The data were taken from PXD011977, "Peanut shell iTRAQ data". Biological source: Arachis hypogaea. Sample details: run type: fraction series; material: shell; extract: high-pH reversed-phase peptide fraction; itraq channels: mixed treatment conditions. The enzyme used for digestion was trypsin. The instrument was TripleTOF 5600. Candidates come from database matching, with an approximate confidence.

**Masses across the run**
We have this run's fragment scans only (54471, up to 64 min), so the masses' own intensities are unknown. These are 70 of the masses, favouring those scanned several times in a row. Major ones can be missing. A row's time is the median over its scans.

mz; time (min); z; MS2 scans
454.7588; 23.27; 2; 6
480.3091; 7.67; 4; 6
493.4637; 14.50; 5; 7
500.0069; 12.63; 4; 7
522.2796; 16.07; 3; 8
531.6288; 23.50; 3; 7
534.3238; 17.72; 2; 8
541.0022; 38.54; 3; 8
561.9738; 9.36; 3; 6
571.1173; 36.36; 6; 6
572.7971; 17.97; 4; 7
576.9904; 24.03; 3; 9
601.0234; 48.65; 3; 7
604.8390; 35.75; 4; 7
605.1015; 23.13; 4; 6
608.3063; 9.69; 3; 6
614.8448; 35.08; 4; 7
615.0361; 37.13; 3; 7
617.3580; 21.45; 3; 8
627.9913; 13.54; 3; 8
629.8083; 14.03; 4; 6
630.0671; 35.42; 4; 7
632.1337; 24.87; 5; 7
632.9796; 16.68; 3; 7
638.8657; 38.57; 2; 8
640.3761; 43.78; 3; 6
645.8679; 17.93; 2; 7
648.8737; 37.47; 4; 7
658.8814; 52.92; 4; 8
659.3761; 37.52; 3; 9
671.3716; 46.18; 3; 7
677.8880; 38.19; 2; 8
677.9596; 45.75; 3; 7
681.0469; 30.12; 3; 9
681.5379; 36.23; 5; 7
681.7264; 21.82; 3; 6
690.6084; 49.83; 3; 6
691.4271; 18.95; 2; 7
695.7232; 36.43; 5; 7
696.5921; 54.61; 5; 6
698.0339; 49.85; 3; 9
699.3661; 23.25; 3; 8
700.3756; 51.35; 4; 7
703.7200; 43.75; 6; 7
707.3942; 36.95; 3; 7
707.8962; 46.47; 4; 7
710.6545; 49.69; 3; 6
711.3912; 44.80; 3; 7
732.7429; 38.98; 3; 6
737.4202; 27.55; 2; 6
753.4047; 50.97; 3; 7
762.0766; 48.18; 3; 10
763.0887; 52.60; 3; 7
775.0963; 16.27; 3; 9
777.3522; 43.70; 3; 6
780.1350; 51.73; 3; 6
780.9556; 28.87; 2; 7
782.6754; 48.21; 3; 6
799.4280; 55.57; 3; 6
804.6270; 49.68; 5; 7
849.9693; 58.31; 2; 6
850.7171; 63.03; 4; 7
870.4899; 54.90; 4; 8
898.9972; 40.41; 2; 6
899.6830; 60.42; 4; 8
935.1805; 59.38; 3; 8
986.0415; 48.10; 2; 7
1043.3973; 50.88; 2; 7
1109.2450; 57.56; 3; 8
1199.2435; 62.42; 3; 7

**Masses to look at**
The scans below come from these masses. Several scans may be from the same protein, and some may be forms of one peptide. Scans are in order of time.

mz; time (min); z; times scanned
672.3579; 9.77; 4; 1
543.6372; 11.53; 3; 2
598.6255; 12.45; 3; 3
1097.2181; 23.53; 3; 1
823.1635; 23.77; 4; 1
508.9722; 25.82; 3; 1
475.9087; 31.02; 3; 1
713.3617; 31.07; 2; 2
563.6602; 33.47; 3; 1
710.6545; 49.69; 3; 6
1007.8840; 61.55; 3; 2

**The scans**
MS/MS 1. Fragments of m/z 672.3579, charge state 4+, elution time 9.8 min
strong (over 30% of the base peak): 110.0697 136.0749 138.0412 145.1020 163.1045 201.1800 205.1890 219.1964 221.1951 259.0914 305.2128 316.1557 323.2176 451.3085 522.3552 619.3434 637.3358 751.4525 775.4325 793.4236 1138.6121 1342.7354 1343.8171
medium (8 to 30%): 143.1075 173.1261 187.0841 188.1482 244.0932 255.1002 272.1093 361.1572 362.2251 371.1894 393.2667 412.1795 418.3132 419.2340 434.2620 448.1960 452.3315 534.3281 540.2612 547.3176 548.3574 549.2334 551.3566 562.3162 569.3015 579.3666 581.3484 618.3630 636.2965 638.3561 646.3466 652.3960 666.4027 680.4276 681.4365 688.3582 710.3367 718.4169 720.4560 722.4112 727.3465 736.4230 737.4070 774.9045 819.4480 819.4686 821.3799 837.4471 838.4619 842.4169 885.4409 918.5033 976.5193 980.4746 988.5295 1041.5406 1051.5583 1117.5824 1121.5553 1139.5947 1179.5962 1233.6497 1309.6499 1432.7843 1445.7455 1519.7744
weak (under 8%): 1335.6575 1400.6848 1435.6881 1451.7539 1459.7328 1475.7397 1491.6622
Identified fragments:
m/z 451.3085: y1
m/z 579.3666: y2
m/z 680.4276: y3
m/z 751.4525: y4
m/z 1451.7539: y12
m/z 774.9045: y13^2
m/z 637.3358: b4
m/z 736.4230: b5
m/z 837.4471: b6
m/z 1051.5583: b8
m/z 1138.6121: b9
m/z 619.3434: b4-H2O
m/z 718.4169: b5-H2O
m/z 819.4480: b6-H2O
m/z 918.5033: b7-H2O
m/z 305.2128: cleaved tag
Proposed peptides:
1. [+304.2054]-SASSVTVDSPPESSSAAAATQK[+304.2054] [fairly confident]
From: dihydroxy-acid dehydratase (Ahy_A04g021271, A0A445DJW8)

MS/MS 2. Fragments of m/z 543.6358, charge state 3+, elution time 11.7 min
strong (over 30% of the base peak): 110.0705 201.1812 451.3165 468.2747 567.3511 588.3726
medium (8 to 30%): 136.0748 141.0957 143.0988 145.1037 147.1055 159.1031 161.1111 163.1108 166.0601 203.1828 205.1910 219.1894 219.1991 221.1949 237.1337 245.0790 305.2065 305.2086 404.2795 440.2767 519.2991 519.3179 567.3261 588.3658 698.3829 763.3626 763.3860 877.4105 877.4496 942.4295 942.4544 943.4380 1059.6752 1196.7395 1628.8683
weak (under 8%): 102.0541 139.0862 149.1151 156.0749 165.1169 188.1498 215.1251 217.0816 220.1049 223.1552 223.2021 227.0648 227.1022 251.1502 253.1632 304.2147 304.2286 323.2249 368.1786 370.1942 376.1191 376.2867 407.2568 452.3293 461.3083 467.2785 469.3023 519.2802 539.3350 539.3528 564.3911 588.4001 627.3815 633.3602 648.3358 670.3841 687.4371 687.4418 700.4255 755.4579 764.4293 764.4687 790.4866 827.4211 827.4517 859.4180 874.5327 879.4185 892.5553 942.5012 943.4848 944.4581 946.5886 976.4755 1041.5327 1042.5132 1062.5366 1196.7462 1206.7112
Identified fragments:
m/z 451.3165: y1
m/z 588.3726: y2
m/z 687.4418: y3
m/z 1062.5366: y6
m/z 468.2747: b1
m/z 567.3511: b2
m/z 698.3829: b3
m/z 827.4211: b4
m/z 942.4544: b5
m/z 1041.5327: b6
m/z 440.2767: a1
m/z 539.3528: a2
m/z 670.3841: a3
m/z 376.1191: internal MED
m/z 102.0541: immonium E
m/z 110.0705: immonium H
m/z 136.0748: immonium Y
Proposed peptides:
1. [+304.2054]-YVMEDVHK[+304.2054] [confident]
From: dihydroxy-acid dehydratase (Ahy_A04g021271, A0A445DJW8)

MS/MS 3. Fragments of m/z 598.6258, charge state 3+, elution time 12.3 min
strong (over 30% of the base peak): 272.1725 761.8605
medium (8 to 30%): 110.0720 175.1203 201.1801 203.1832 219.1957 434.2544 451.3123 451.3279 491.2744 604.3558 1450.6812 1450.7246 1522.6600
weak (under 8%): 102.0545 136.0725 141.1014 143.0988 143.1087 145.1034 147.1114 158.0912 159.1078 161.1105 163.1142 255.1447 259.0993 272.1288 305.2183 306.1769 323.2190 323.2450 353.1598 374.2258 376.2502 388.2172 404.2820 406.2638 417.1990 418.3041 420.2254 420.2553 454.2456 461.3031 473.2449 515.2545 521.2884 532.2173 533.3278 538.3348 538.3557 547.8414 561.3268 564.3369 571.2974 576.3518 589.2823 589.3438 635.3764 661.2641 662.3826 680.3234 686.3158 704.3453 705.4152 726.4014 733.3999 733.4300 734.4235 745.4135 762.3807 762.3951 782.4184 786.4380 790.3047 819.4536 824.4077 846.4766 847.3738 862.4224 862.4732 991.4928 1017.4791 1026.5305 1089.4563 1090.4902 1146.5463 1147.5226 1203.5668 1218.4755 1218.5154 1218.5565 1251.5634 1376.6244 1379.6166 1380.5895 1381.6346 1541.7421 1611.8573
Identified fragments:
m/z 175.1203: y1
m/z 272.1725: y2
m/z 434.2544: b1
m/z 491.2744: b2
m/z 604.3558: b3
m/z 733.3999: b4
m/z 991.4928: b6
m/z 1251.5634: b8
m/z 704.3453: b9^2
m/z 761.8605: b10^2
m/z 158.0912: y1-NH3
m/z 255.1447: y2-NH3
m/z 406.2638: a1
m/z 532.2173: internal MERD
m/z 102.0545: immonium E
Proposed peptides:
1. [+304.2054]-EGLEEEMERDPR [confident]
From: pyruvate dehydrogenase (acetyl-transferring) (Ahy_A03g010247, A0A445DLM2)

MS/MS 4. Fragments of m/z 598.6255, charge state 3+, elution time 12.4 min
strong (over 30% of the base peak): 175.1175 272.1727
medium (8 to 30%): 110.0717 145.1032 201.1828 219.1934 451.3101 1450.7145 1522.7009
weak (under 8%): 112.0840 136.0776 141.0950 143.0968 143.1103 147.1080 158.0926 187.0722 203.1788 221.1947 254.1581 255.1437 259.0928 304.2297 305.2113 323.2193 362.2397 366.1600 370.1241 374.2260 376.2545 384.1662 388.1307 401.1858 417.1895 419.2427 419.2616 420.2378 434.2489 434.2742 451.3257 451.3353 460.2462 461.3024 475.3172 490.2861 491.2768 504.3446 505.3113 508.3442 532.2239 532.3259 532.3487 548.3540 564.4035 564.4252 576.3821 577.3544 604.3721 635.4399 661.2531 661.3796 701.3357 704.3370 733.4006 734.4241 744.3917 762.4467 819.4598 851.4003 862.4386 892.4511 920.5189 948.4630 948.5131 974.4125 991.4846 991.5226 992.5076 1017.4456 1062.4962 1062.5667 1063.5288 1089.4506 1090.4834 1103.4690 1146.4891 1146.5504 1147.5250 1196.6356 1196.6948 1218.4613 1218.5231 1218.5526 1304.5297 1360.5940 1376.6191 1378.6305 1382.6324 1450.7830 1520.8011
Same precursor as scan 3 and at about the same time. Shared peaks include that scan's b1, b2, b4, b6, b9^2, y1 and y2.
Identified fragments:
m/z 175.1175: y1
m/z 272.1727: y2
m/z 1360.5940: y11
m/z 434.2489: b1
m/z 491.2768: b2
m/z 604.3721: b3
m/z 733.4006: b4
m/z 862.4386: b5
m/z 991.4846: b6
m/z 704.3370: b9^2
m/z 1522.7009: b10
m/z 158.0926: y1-NH3
m/z 254.1581: y2-H2O
m/z 255.1437: y2-NH3
m/z 370.1241: internal EEE-H2O
m/z 388.1307: internal EEE
m/z 417.1895: internal MER
m/z 305.2113: cleaved tag
Proposed peptides:
1. [+304.2054]-EGLEEEMERDPR [confident]
From: pyruvate dehydrogenase (acetyl-transferring) (Ahy_A03g010247, A0A445DLM2)

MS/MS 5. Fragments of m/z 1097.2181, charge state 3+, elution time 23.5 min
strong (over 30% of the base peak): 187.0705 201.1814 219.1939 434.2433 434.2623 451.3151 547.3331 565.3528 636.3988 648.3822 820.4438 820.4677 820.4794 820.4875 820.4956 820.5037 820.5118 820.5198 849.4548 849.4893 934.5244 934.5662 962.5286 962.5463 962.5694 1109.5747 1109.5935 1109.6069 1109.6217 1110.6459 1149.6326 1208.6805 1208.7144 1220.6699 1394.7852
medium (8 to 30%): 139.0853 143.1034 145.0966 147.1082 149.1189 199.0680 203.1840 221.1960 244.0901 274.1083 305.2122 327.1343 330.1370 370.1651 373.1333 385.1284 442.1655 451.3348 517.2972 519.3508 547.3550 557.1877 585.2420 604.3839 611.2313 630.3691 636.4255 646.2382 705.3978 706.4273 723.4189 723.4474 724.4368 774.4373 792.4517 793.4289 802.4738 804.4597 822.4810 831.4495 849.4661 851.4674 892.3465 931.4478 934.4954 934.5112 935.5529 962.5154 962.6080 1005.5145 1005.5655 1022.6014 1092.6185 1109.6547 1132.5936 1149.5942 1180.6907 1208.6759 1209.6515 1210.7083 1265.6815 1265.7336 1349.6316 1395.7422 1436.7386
Identified fragments:
m/z 451.3151: y1
m/z 565.3528: y2
m/z 636.3988: y3
m/z 723.4189: y4
m/z 820.4794: y5
m/z 934.5244: y6
m/z 1005.5655: y7
m/z 1149.6326: y9
m/z 1220.6699: y10
m/z 1436.7386: y12
m/z 434.2623: b1
m/z 547.3331: b2
m/z 648.3822: b3
m/z 705.3978: b4
m/z 792.4517: b5
m/z 849.4661: b6
m/z 962.5463: b7
m/z 1109.6217: b8
m/z 1208.6805: b9
m/z 1265.6815: b10
m/z 802.4738: y5-H2O
m/z 1132.5936: y9-NH3
m/z 630.3691: b3-H2O
m/z 774.4373: b5-H2O
m/z 831.4495: b6-H2O
m/z 519.3508: a2
m/z 1180.6907: a9
m/z 373.1333: internal GEGE
m/z 305.2122: cleaved tag
Proposed peptides:
1. [+304.2054]-EITGSGIFVGEGESDASEAGSANPSANK[+304.2054] [confident]
From: DUF4057 domain-containing protein (Ahy_A07g033531, A0A445C9H3)

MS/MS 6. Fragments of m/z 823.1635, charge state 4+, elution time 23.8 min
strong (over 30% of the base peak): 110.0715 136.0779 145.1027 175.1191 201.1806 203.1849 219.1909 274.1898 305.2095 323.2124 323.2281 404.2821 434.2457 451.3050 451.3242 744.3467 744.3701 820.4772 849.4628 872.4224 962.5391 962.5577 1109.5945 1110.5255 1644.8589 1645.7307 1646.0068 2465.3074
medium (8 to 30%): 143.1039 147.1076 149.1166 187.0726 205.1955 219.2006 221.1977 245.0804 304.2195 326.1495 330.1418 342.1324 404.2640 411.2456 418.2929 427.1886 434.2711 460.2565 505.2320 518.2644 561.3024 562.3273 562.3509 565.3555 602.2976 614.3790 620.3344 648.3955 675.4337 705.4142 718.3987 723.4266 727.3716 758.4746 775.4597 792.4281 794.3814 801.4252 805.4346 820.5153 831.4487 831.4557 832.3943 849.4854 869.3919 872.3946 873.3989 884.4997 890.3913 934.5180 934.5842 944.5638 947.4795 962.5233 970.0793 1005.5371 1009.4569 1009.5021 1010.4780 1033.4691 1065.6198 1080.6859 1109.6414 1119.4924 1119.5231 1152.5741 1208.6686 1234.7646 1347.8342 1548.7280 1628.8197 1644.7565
The same neutral mass as scan 5, in a different charge state and at about the same time. The peaks in common include that scan's b6, b7, b9, y1, y2, y4, y5 and y6.
Identified fragments:
m/z 451.3242: y1
m/z 565.3555: y2
m/z 723.4266: y4
m/z 820.4772: y5
m/z 934.5180: y6
m/z 1005.5371: y7
m/z 434.2457: b1
m/z 648.3955: b3
m/z 705.4142: b4
m/z 792.4281: b5
m/z 849.4628: b6
m/z 962.5391: b7
m/z 1109.5945: b8
m/z 1208.6686: b9
m/z 831.4487: b6-H2O
m/z 305.2095: cleaved tag
Proposed peptides:
1. [+304.2054]-EITGSGIFVGEGESDASEAGSANPSANK[+304.2054] [fairly confident]
From: DUF4057 domain-containing protein (Ahy_A07g033531, A0A445C9H3)

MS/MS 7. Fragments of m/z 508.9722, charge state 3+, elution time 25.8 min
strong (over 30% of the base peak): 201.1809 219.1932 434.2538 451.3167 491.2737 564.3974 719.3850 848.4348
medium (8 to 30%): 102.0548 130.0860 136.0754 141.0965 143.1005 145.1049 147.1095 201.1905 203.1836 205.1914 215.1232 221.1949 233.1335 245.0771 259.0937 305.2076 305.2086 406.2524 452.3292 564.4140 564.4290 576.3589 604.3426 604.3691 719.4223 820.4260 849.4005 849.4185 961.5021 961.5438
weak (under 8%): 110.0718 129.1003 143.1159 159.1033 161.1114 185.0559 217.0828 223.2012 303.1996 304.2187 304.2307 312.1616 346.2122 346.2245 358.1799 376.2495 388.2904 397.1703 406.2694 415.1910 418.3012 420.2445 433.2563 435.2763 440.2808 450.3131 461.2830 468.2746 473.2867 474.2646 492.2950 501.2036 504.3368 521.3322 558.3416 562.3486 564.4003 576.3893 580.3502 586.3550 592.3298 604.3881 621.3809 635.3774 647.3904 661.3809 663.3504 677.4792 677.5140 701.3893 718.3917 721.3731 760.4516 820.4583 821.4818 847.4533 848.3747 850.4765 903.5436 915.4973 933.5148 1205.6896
Identified fragments:
m/z 451.3167: y1
m/z 564.4003: y2
m/z 677.4792: y3
m/z 461.2830: y5^2
m/z 434.2538: b1
m/z 491.2737: b2
m/z 604.3691: b3
m/z 719.3850: b4
m/z 848.4348: b5
m/z 961.5021: b6
m/z 903.5436: y5-H2O
m/z 586.3550: b3-H2O
m/z 701.3893: b4-H2O
m/z 406.2524: a1
m/z 576.3589: a3
m/z 933.5148: a6
m/z 217.0828: internal DE-CO
m/z 245.0771: internal DE
m/z 102.0548: immonium E
Proposed peptides:
1. [+304.2054]-EGLDELLK[+304.2054] [confident]
From: Carbohydrate kinase PfkB domain-containing protein (Ahy_A06g027821, A0A445CPX0)

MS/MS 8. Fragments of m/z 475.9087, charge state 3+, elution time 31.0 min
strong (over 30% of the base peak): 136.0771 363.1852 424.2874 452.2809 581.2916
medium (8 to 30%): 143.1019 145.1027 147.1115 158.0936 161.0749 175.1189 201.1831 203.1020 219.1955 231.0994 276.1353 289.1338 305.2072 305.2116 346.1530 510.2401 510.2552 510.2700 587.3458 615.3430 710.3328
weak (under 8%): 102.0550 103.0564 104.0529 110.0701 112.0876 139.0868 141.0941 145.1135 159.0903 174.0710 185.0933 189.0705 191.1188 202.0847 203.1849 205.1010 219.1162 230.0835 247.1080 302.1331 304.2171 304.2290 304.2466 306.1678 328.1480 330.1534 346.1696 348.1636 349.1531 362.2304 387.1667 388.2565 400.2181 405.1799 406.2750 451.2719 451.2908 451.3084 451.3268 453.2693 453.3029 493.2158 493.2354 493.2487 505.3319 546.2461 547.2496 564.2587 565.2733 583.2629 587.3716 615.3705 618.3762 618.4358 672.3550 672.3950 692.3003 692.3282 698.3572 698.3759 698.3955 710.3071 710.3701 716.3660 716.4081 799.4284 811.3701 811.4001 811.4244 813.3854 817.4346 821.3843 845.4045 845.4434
Identified fragments:
m/z 175.1189: y1
m/z 363.1852: y3
m/z 510.2552: y4
m/z 581.2916: y5
m/z 710.3328: y6
m/z 811.3701: y7
m/z 452.2809: b1
m/z 615.3430: b2
m/z 716.4081: b3
m/z 845.4434: b4
m/z 158.0936: y1-NH3
m/z 289.1338: y2-NH3
m/z 346.1530: y3-NH3
m/z 493.2158: y4-NH3
m/z 564.2587: y5-NH3
m/z 692.3282: y6-H2O
m/z 698.3759: b3-H2O
m/z 424.2874: a1
m/z 587.3458: a2
m/z 161.0749: internal GM-CO
m/z 189.0705: internal GM
m/z 191.1188: internal AF-CO
m/z 203.1020: internal TE-CO
m/z 219.1162: internal AF
m/z 231.0994: internal TE
m/z 276.1353: internal AFG
m/z 405.1799: internal EAFG
m/z 102.0550: immonium E
m/z 104.0529: immonium M
m/z 112.0876: immonium R-NH3
m/z 136.0771: immonium Y
m/z 305.2116: cleaved tag
Proposed peptides:
1. [+304.2054]-FYTEAFGMR [confident]
From: Lactoylglutathione lyase (B4UWA1)

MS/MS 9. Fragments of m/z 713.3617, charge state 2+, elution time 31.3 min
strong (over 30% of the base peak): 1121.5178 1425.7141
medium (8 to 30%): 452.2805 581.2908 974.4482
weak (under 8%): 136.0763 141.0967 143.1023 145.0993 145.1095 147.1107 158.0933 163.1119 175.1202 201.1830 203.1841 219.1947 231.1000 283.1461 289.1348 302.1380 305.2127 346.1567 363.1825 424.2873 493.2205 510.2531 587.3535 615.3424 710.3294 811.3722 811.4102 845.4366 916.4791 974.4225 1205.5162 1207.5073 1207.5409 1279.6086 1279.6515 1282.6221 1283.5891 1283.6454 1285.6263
Same neutral mass as scan 8, at another charge and at about the same time. Recurring here: scan 8's b2, b4, y1, y3, y4, y5, y6 and y7.
Identified fragments:
m/z 175.1202: y1
m/z 363.1825: y3
m/z 510.2531: y4
m/z 581.2908: y5
m/z 710.3294: y6
m/z 811.3722: y7
m/z 974.4482: y8
m/z 452.2805: b1
m/z 615.3424: b2
m/z 845.4366: b4
m/z 916.4791: b5
m/z 158.0933: y1-NH3
m/z 289.1348: y2-NH3
m/z 346.1567: y3-NH3
m/z 493.2205: y4-NH3
m/z 424.2873: a1
m/z 587.3535: a2
m/z 1425.7141: precursor
m/z 302.1380: internal TEA
m/z 136.0763: immonium Y
m/z 305.2127: cleaved tag
Proposed peptides:
1. [+304.2054]-FYTEAFGMR [confident]
From: Lactoylglutathione lyase (B4UWA1)

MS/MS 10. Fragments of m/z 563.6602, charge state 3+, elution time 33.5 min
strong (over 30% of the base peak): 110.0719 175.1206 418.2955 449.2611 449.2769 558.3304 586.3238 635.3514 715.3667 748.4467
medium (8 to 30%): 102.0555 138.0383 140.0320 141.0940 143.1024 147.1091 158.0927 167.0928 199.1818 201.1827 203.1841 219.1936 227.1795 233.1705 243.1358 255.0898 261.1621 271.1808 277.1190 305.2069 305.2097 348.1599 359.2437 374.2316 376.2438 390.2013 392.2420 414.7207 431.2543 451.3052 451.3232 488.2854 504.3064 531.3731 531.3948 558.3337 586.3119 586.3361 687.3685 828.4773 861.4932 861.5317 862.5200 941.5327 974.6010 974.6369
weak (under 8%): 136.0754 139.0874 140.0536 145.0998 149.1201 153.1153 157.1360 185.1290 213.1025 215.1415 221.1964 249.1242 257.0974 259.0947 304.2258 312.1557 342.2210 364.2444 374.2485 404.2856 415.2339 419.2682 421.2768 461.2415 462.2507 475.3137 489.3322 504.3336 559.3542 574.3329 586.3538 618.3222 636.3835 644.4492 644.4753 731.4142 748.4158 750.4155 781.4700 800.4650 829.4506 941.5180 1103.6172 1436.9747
Identified fragments:
m/z 175.1206: y1
m/z 359.2437: y3
m/z 488.2854: y4
m/z 635.3514: y5
m/z 748.4467: y6
m/z 861.5317: y7
m/z 974.6010: y8
m/z 392.2420: b1
m/z 449.2611: b2
m/z 586.3238: b3
m/z 715.3667: b4
m/z 941.5327: b6
m/z 158.0927: y1-NH3
m/z 271.1808: y2-NH3
m/z 618.3222: y5-NH3
m/z 731.4142: y6-NH3
m/z 431.2543: b2-H2O
m/z 364.2444: a1
m/z 421.2768: a2
m/z 558.3304: a3
m/z 687.3685: a4
m/z 185.1290: internal AL
m/z 243.1358: internal EL
m/z 249.1242: internal FE-CO
m/z 261.1621: internal LF
m/z 277.1190: internal FE
m/z 390.2013: internal LFE
m/z 461.2415: internal LFEA
m/z 102.0555: immonium E
m/z 110.0719: immonium H
m/z 305.2097: cleaved tag
Proposed peptides:
1. [+304.2054]-SGHELLLFEALR [confident]
From: pyruvate dehydrogenase (acetyl-transferring) (Ahy_A03g010247, A0A445DLM2)

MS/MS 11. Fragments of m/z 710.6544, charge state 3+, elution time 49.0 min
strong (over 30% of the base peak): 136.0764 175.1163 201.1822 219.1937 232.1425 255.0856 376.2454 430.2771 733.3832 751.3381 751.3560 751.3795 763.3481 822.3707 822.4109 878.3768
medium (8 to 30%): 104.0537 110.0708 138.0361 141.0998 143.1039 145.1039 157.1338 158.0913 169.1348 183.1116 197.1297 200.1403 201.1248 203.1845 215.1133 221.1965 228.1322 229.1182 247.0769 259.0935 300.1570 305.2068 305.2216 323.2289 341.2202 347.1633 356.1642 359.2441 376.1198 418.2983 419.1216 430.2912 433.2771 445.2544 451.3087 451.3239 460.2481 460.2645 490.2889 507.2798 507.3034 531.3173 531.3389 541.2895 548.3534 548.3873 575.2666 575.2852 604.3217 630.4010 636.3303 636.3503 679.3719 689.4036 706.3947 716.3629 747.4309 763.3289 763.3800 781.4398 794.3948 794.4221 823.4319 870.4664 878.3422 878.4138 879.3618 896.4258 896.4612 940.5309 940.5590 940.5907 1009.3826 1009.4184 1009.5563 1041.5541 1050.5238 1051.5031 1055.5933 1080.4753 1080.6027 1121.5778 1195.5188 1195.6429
Identified fragments:
m/z 175.1163: y1
m/z 232.1425: y2
m/z 347.1633: y3
m/z 460.2481: y4
m/z 575.2852: y5
m/z 763.3481: y7
m/z 878.3768: y8
m/z 1009.4184: y9
m/z 1080.4753: y10
m/z 376.2454: b1
m/z 507.3034: b2
m/z 636.3303: b3
m/z 751.3560: b4
m/z 822.4109: b5
m/z 1050.5238: b7
m/z 158.0913: y1-NH3
m/z 215.1133: y2-NH3
m/z 300.1570: internal DAI
m/z 376.1198: internal MED
m/z 104.0537: immonium M
Proposed peptides:
1. [+304.2054]-AMEDAIDAMN[+0.9840]GMDLDGR [confident]
From: Glycine-rich RNA-binding protein (Ahy_A03g010519, A0A444ZTB4)

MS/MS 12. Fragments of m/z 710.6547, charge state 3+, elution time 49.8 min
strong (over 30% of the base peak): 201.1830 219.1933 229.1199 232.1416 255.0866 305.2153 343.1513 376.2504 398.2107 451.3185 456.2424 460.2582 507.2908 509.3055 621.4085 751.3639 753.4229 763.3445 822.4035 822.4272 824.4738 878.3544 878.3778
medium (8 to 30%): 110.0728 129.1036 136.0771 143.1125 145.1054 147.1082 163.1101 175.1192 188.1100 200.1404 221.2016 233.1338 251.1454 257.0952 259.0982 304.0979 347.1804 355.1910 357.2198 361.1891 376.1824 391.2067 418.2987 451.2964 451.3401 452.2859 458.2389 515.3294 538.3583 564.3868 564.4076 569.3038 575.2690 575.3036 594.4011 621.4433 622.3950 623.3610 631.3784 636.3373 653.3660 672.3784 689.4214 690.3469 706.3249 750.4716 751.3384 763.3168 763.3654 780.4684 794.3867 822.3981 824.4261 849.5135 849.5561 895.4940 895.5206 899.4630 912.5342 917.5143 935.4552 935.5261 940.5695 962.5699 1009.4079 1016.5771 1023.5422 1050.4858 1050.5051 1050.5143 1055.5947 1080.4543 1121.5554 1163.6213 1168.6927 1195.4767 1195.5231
The same precursor as scan 11. The peaks in common include that scan's b7, y1, y2, y4, y7, y8, y9 and y10.
Identified fragments:
m/z 175.1192: y1
m/z 232.1416: y2
m/z 460.2582: y4
m/z 575.2690: y5
m/z 706.3249: y6
m/z 763.3445: y7
m/z 878.3778: y8
m/z 1009.4079: y9
m/z 1080.4543: y10
m/z 1195.4767: y11
m/z 376.2504: b1
m/z 507.2908: b2
m/z 636.3373: b3
m/z 751.3639: b4
m/z 822.3981: b5
m/z 1050.5051: b7
m/z 1121.5554: b8
m/z 304.0979: internal MN[+0.9840]G
m/z 305.2153: cleaved tag
Proposed peptides:
1. [+304.2054]-AMEDAIDAMN[+0.9840]GMDLDGR [confident]
From: Glycine-rich RNA-binding protein (Ahy_A03g010519, A0A444ZTB4)

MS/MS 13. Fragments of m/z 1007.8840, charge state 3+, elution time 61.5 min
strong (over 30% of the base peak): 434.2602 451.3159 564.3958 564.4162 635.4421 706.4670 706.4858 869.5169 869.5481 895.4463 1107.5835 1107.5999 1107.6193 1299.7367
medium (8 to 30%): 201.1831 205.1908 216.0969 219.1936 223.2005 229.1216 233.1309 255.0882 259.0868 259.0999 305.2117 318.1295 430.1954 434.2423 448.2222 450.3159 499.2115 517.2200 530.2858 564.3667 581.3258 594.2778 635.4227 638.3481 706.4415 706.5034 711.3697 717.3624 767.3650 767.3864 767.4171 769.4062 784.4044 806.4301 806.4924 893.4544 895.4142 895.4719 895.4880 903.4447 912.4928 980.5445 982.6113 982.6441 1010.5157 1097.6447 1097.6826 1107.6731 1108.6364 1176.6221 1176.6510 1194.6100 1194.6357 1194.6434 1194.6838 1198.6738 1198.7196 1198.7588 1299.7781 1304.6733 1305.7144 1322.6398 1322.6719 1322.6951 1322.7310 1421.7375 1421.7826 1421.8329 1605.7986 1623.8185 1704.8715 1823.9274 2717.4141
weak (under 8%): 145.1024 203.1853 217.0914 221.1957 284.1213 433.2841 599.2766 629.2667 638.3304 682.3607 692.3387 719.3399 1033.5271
Identified fragments:
m/z 451.3159: y1
m/z 564.3958: y2
m/z 635.4421: y3
m/z 706.4858: y4
m/z 869.5481: y5
m/z 982.6113: y6
m/z 1097.6447: y7
m/z 1198.7196: y8
m/z 1299.7367: y9
m/z 434.2602: b1
m/z 581.3258: b2
m/z 638.3481: b3
m/z 767.3864: b4
m/z 895.4463: b5
m/z 1107.5999: b7
m/z 1194.6357: b8
m/z 1322.6951: b9
m/z 1421.7375: b10
m/z 1623.8185: b12
m/z 1823.9274: b14
m/z 1176.6221: b8-H2O
m/z 1304.6733: b9-H2O
m/z 1605.7986: b12-H2O
m/z 1704.8715: b13-H2O
m/z 318.1295: internal TTD
m/z 430.1954: internal SQVD
m/z 305.2117: cleaved tag
Proposed peptides:
1. [+304.2054]-EFGEQLVSQVDSVTTDLYAALK[+304.2054] [confident]
From: glutathione transferase (Ahy_A02g008021, A0A445EDT6)

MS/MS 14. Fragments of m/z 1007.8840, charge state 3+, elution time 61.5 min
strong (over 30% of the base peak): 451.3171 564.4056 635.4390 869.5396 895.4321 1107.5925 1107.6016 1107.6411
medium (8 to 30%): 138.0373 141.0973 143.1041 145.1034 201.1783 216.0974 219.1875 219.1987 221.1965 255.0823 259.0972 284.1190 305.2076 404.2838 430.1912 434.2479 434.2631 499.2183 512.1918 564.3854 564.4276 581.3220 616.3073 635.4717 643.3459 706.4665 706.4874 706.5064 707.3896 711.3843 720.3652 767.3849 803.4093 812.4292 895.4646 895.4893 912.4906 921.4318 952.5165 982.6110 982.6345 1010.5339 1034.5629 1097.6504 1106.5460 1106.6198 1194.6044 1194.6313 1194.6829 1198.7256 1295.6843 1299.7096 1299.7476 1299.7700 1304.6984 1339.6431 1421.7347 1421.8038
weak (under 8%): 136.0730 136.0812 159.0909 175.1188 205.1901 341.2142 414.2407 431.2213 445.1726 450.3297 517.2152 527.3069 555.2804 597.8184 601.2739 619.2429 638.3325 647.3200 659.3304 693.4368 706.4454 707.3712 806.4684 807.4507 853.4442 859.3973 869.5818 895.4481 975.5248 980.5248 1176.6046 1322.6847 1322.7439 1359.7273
The same precursor as scan 13 and at about the same time. Shared peaks include that scan's b9, b10, y1, y2, y3, y5, y7 and y9.
Identified fragments:
m/z 451.3171: y1
m/z 564.4056: y2
m/z 635.4390: y3
m/z 706.4665: y4
m/z 869.5396: y5
m/z 982.6345: y6
m/z 1097.6504: y7
m/z 1299.7476: y9
m/z 434.2479: b1
m/z 581.3220: b2
m/z 638.3325: b3
m/z 767.3849: b4
m/z 895.4481: b5
m/z 1107.6016: b7
m/z 1194.6313: b8
m/z 1322.6847: b9
m/z 1421.7347: b10
m/z 1176.6046: b8-H2O
m/z 1304.6984: b9-H2O
m/z 430.1912: internal SQVD
m/z 136.0730: immonium Y
Proposed peptides:
1. [+304.2054]-EFGEQLVSQVDSVTTDLYAALK[+304.2054] [confident]
From: glutathione transferase (Ahy_A02g008021, A0A445EDT6)

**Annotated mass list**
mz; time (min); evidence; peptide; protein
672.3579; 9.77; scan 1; [+304.2054]-SASSVTVDSPPESSSAAAATQK[+304.2054]; dihydroxy-acid dehydratase (A0A445DJW8)
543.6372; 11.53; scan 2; [+304.2054]-YVMEDVHK[+304.2054]; dihydroxy-acid dehydratase (A0A445DJW8)
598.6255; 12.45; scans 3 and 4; [+304.2054]-EGLEEEMERDPR; pyruvate dehydrogenase (acetyl-transferring) (A0A445DLM2)
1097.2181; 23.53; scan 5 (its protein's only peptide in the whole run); [+304.2054]-EITGSGIFVGEGESDASEAGSANPSANK[+304.2054]; DUF4057 domain-containing protein (A0A445C9H3) (rests on one peptide)
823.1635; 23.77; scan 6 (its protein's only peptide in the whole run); [+304.2054]-EITGSGIFVGEGESDASEAGSANPSANK[+304.2054]; DUF4057 domain-containing protein (A0A445C9H3) (rests on one peptide)
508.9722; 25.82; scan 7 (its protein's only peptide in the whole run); [+304.2054]-EGLDELLK[+304.2054]; Carbohydrate kinase PfkB domain-containing protein (A0A445CPX0) (rests on one peptide)
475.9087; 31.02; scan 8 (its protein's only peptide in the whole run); [+304.2054]-FYTEAFGMR; Lactoylglutathione lyase (B4UWA1) (rests on one peptide)
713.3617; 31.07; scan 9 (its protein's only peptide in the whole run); [+304.2054]-FYTEAFGMR; Lactoylglutathione lyase (B4UWA1) (rests on one peptide)
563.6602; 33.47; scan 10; [+304.2054]-SGHELLLFEALR; pyruvate dehydrogenase (acetyl-transferring) (A0A445DLM2)
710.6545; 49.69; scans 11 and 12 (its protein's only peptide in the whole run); [+304.2054]-AMEDAIDAMN[+0.9840]GMDLDGR; Glycine-rich RNA-binding protein (A0A444ZTB4) (rests on one peptide)
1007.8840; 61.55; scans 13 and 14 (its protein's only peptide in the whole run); [+304.2054]-EFGEQLVSQVDSVTTDLYAALK[+304.2054]; glutathione transferase (A0A445EDT6) (rests on one peptide)

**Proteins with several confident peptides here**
- Scans 1 and 2: 2 peptides of dihydroxy-acid dehydratase (Ahy_A04g021271, A0A445DJW8). These scans cover residues 29-50 and 361-368 of its 606 residues.
- Scans 3, 4 and 10: 2 peptides of pyruvate dehydrogenase (acetyl-transferring) (Ahy_A03g010247, A0A445DLM2). These scans cover residues 79-102 of its 403 residues.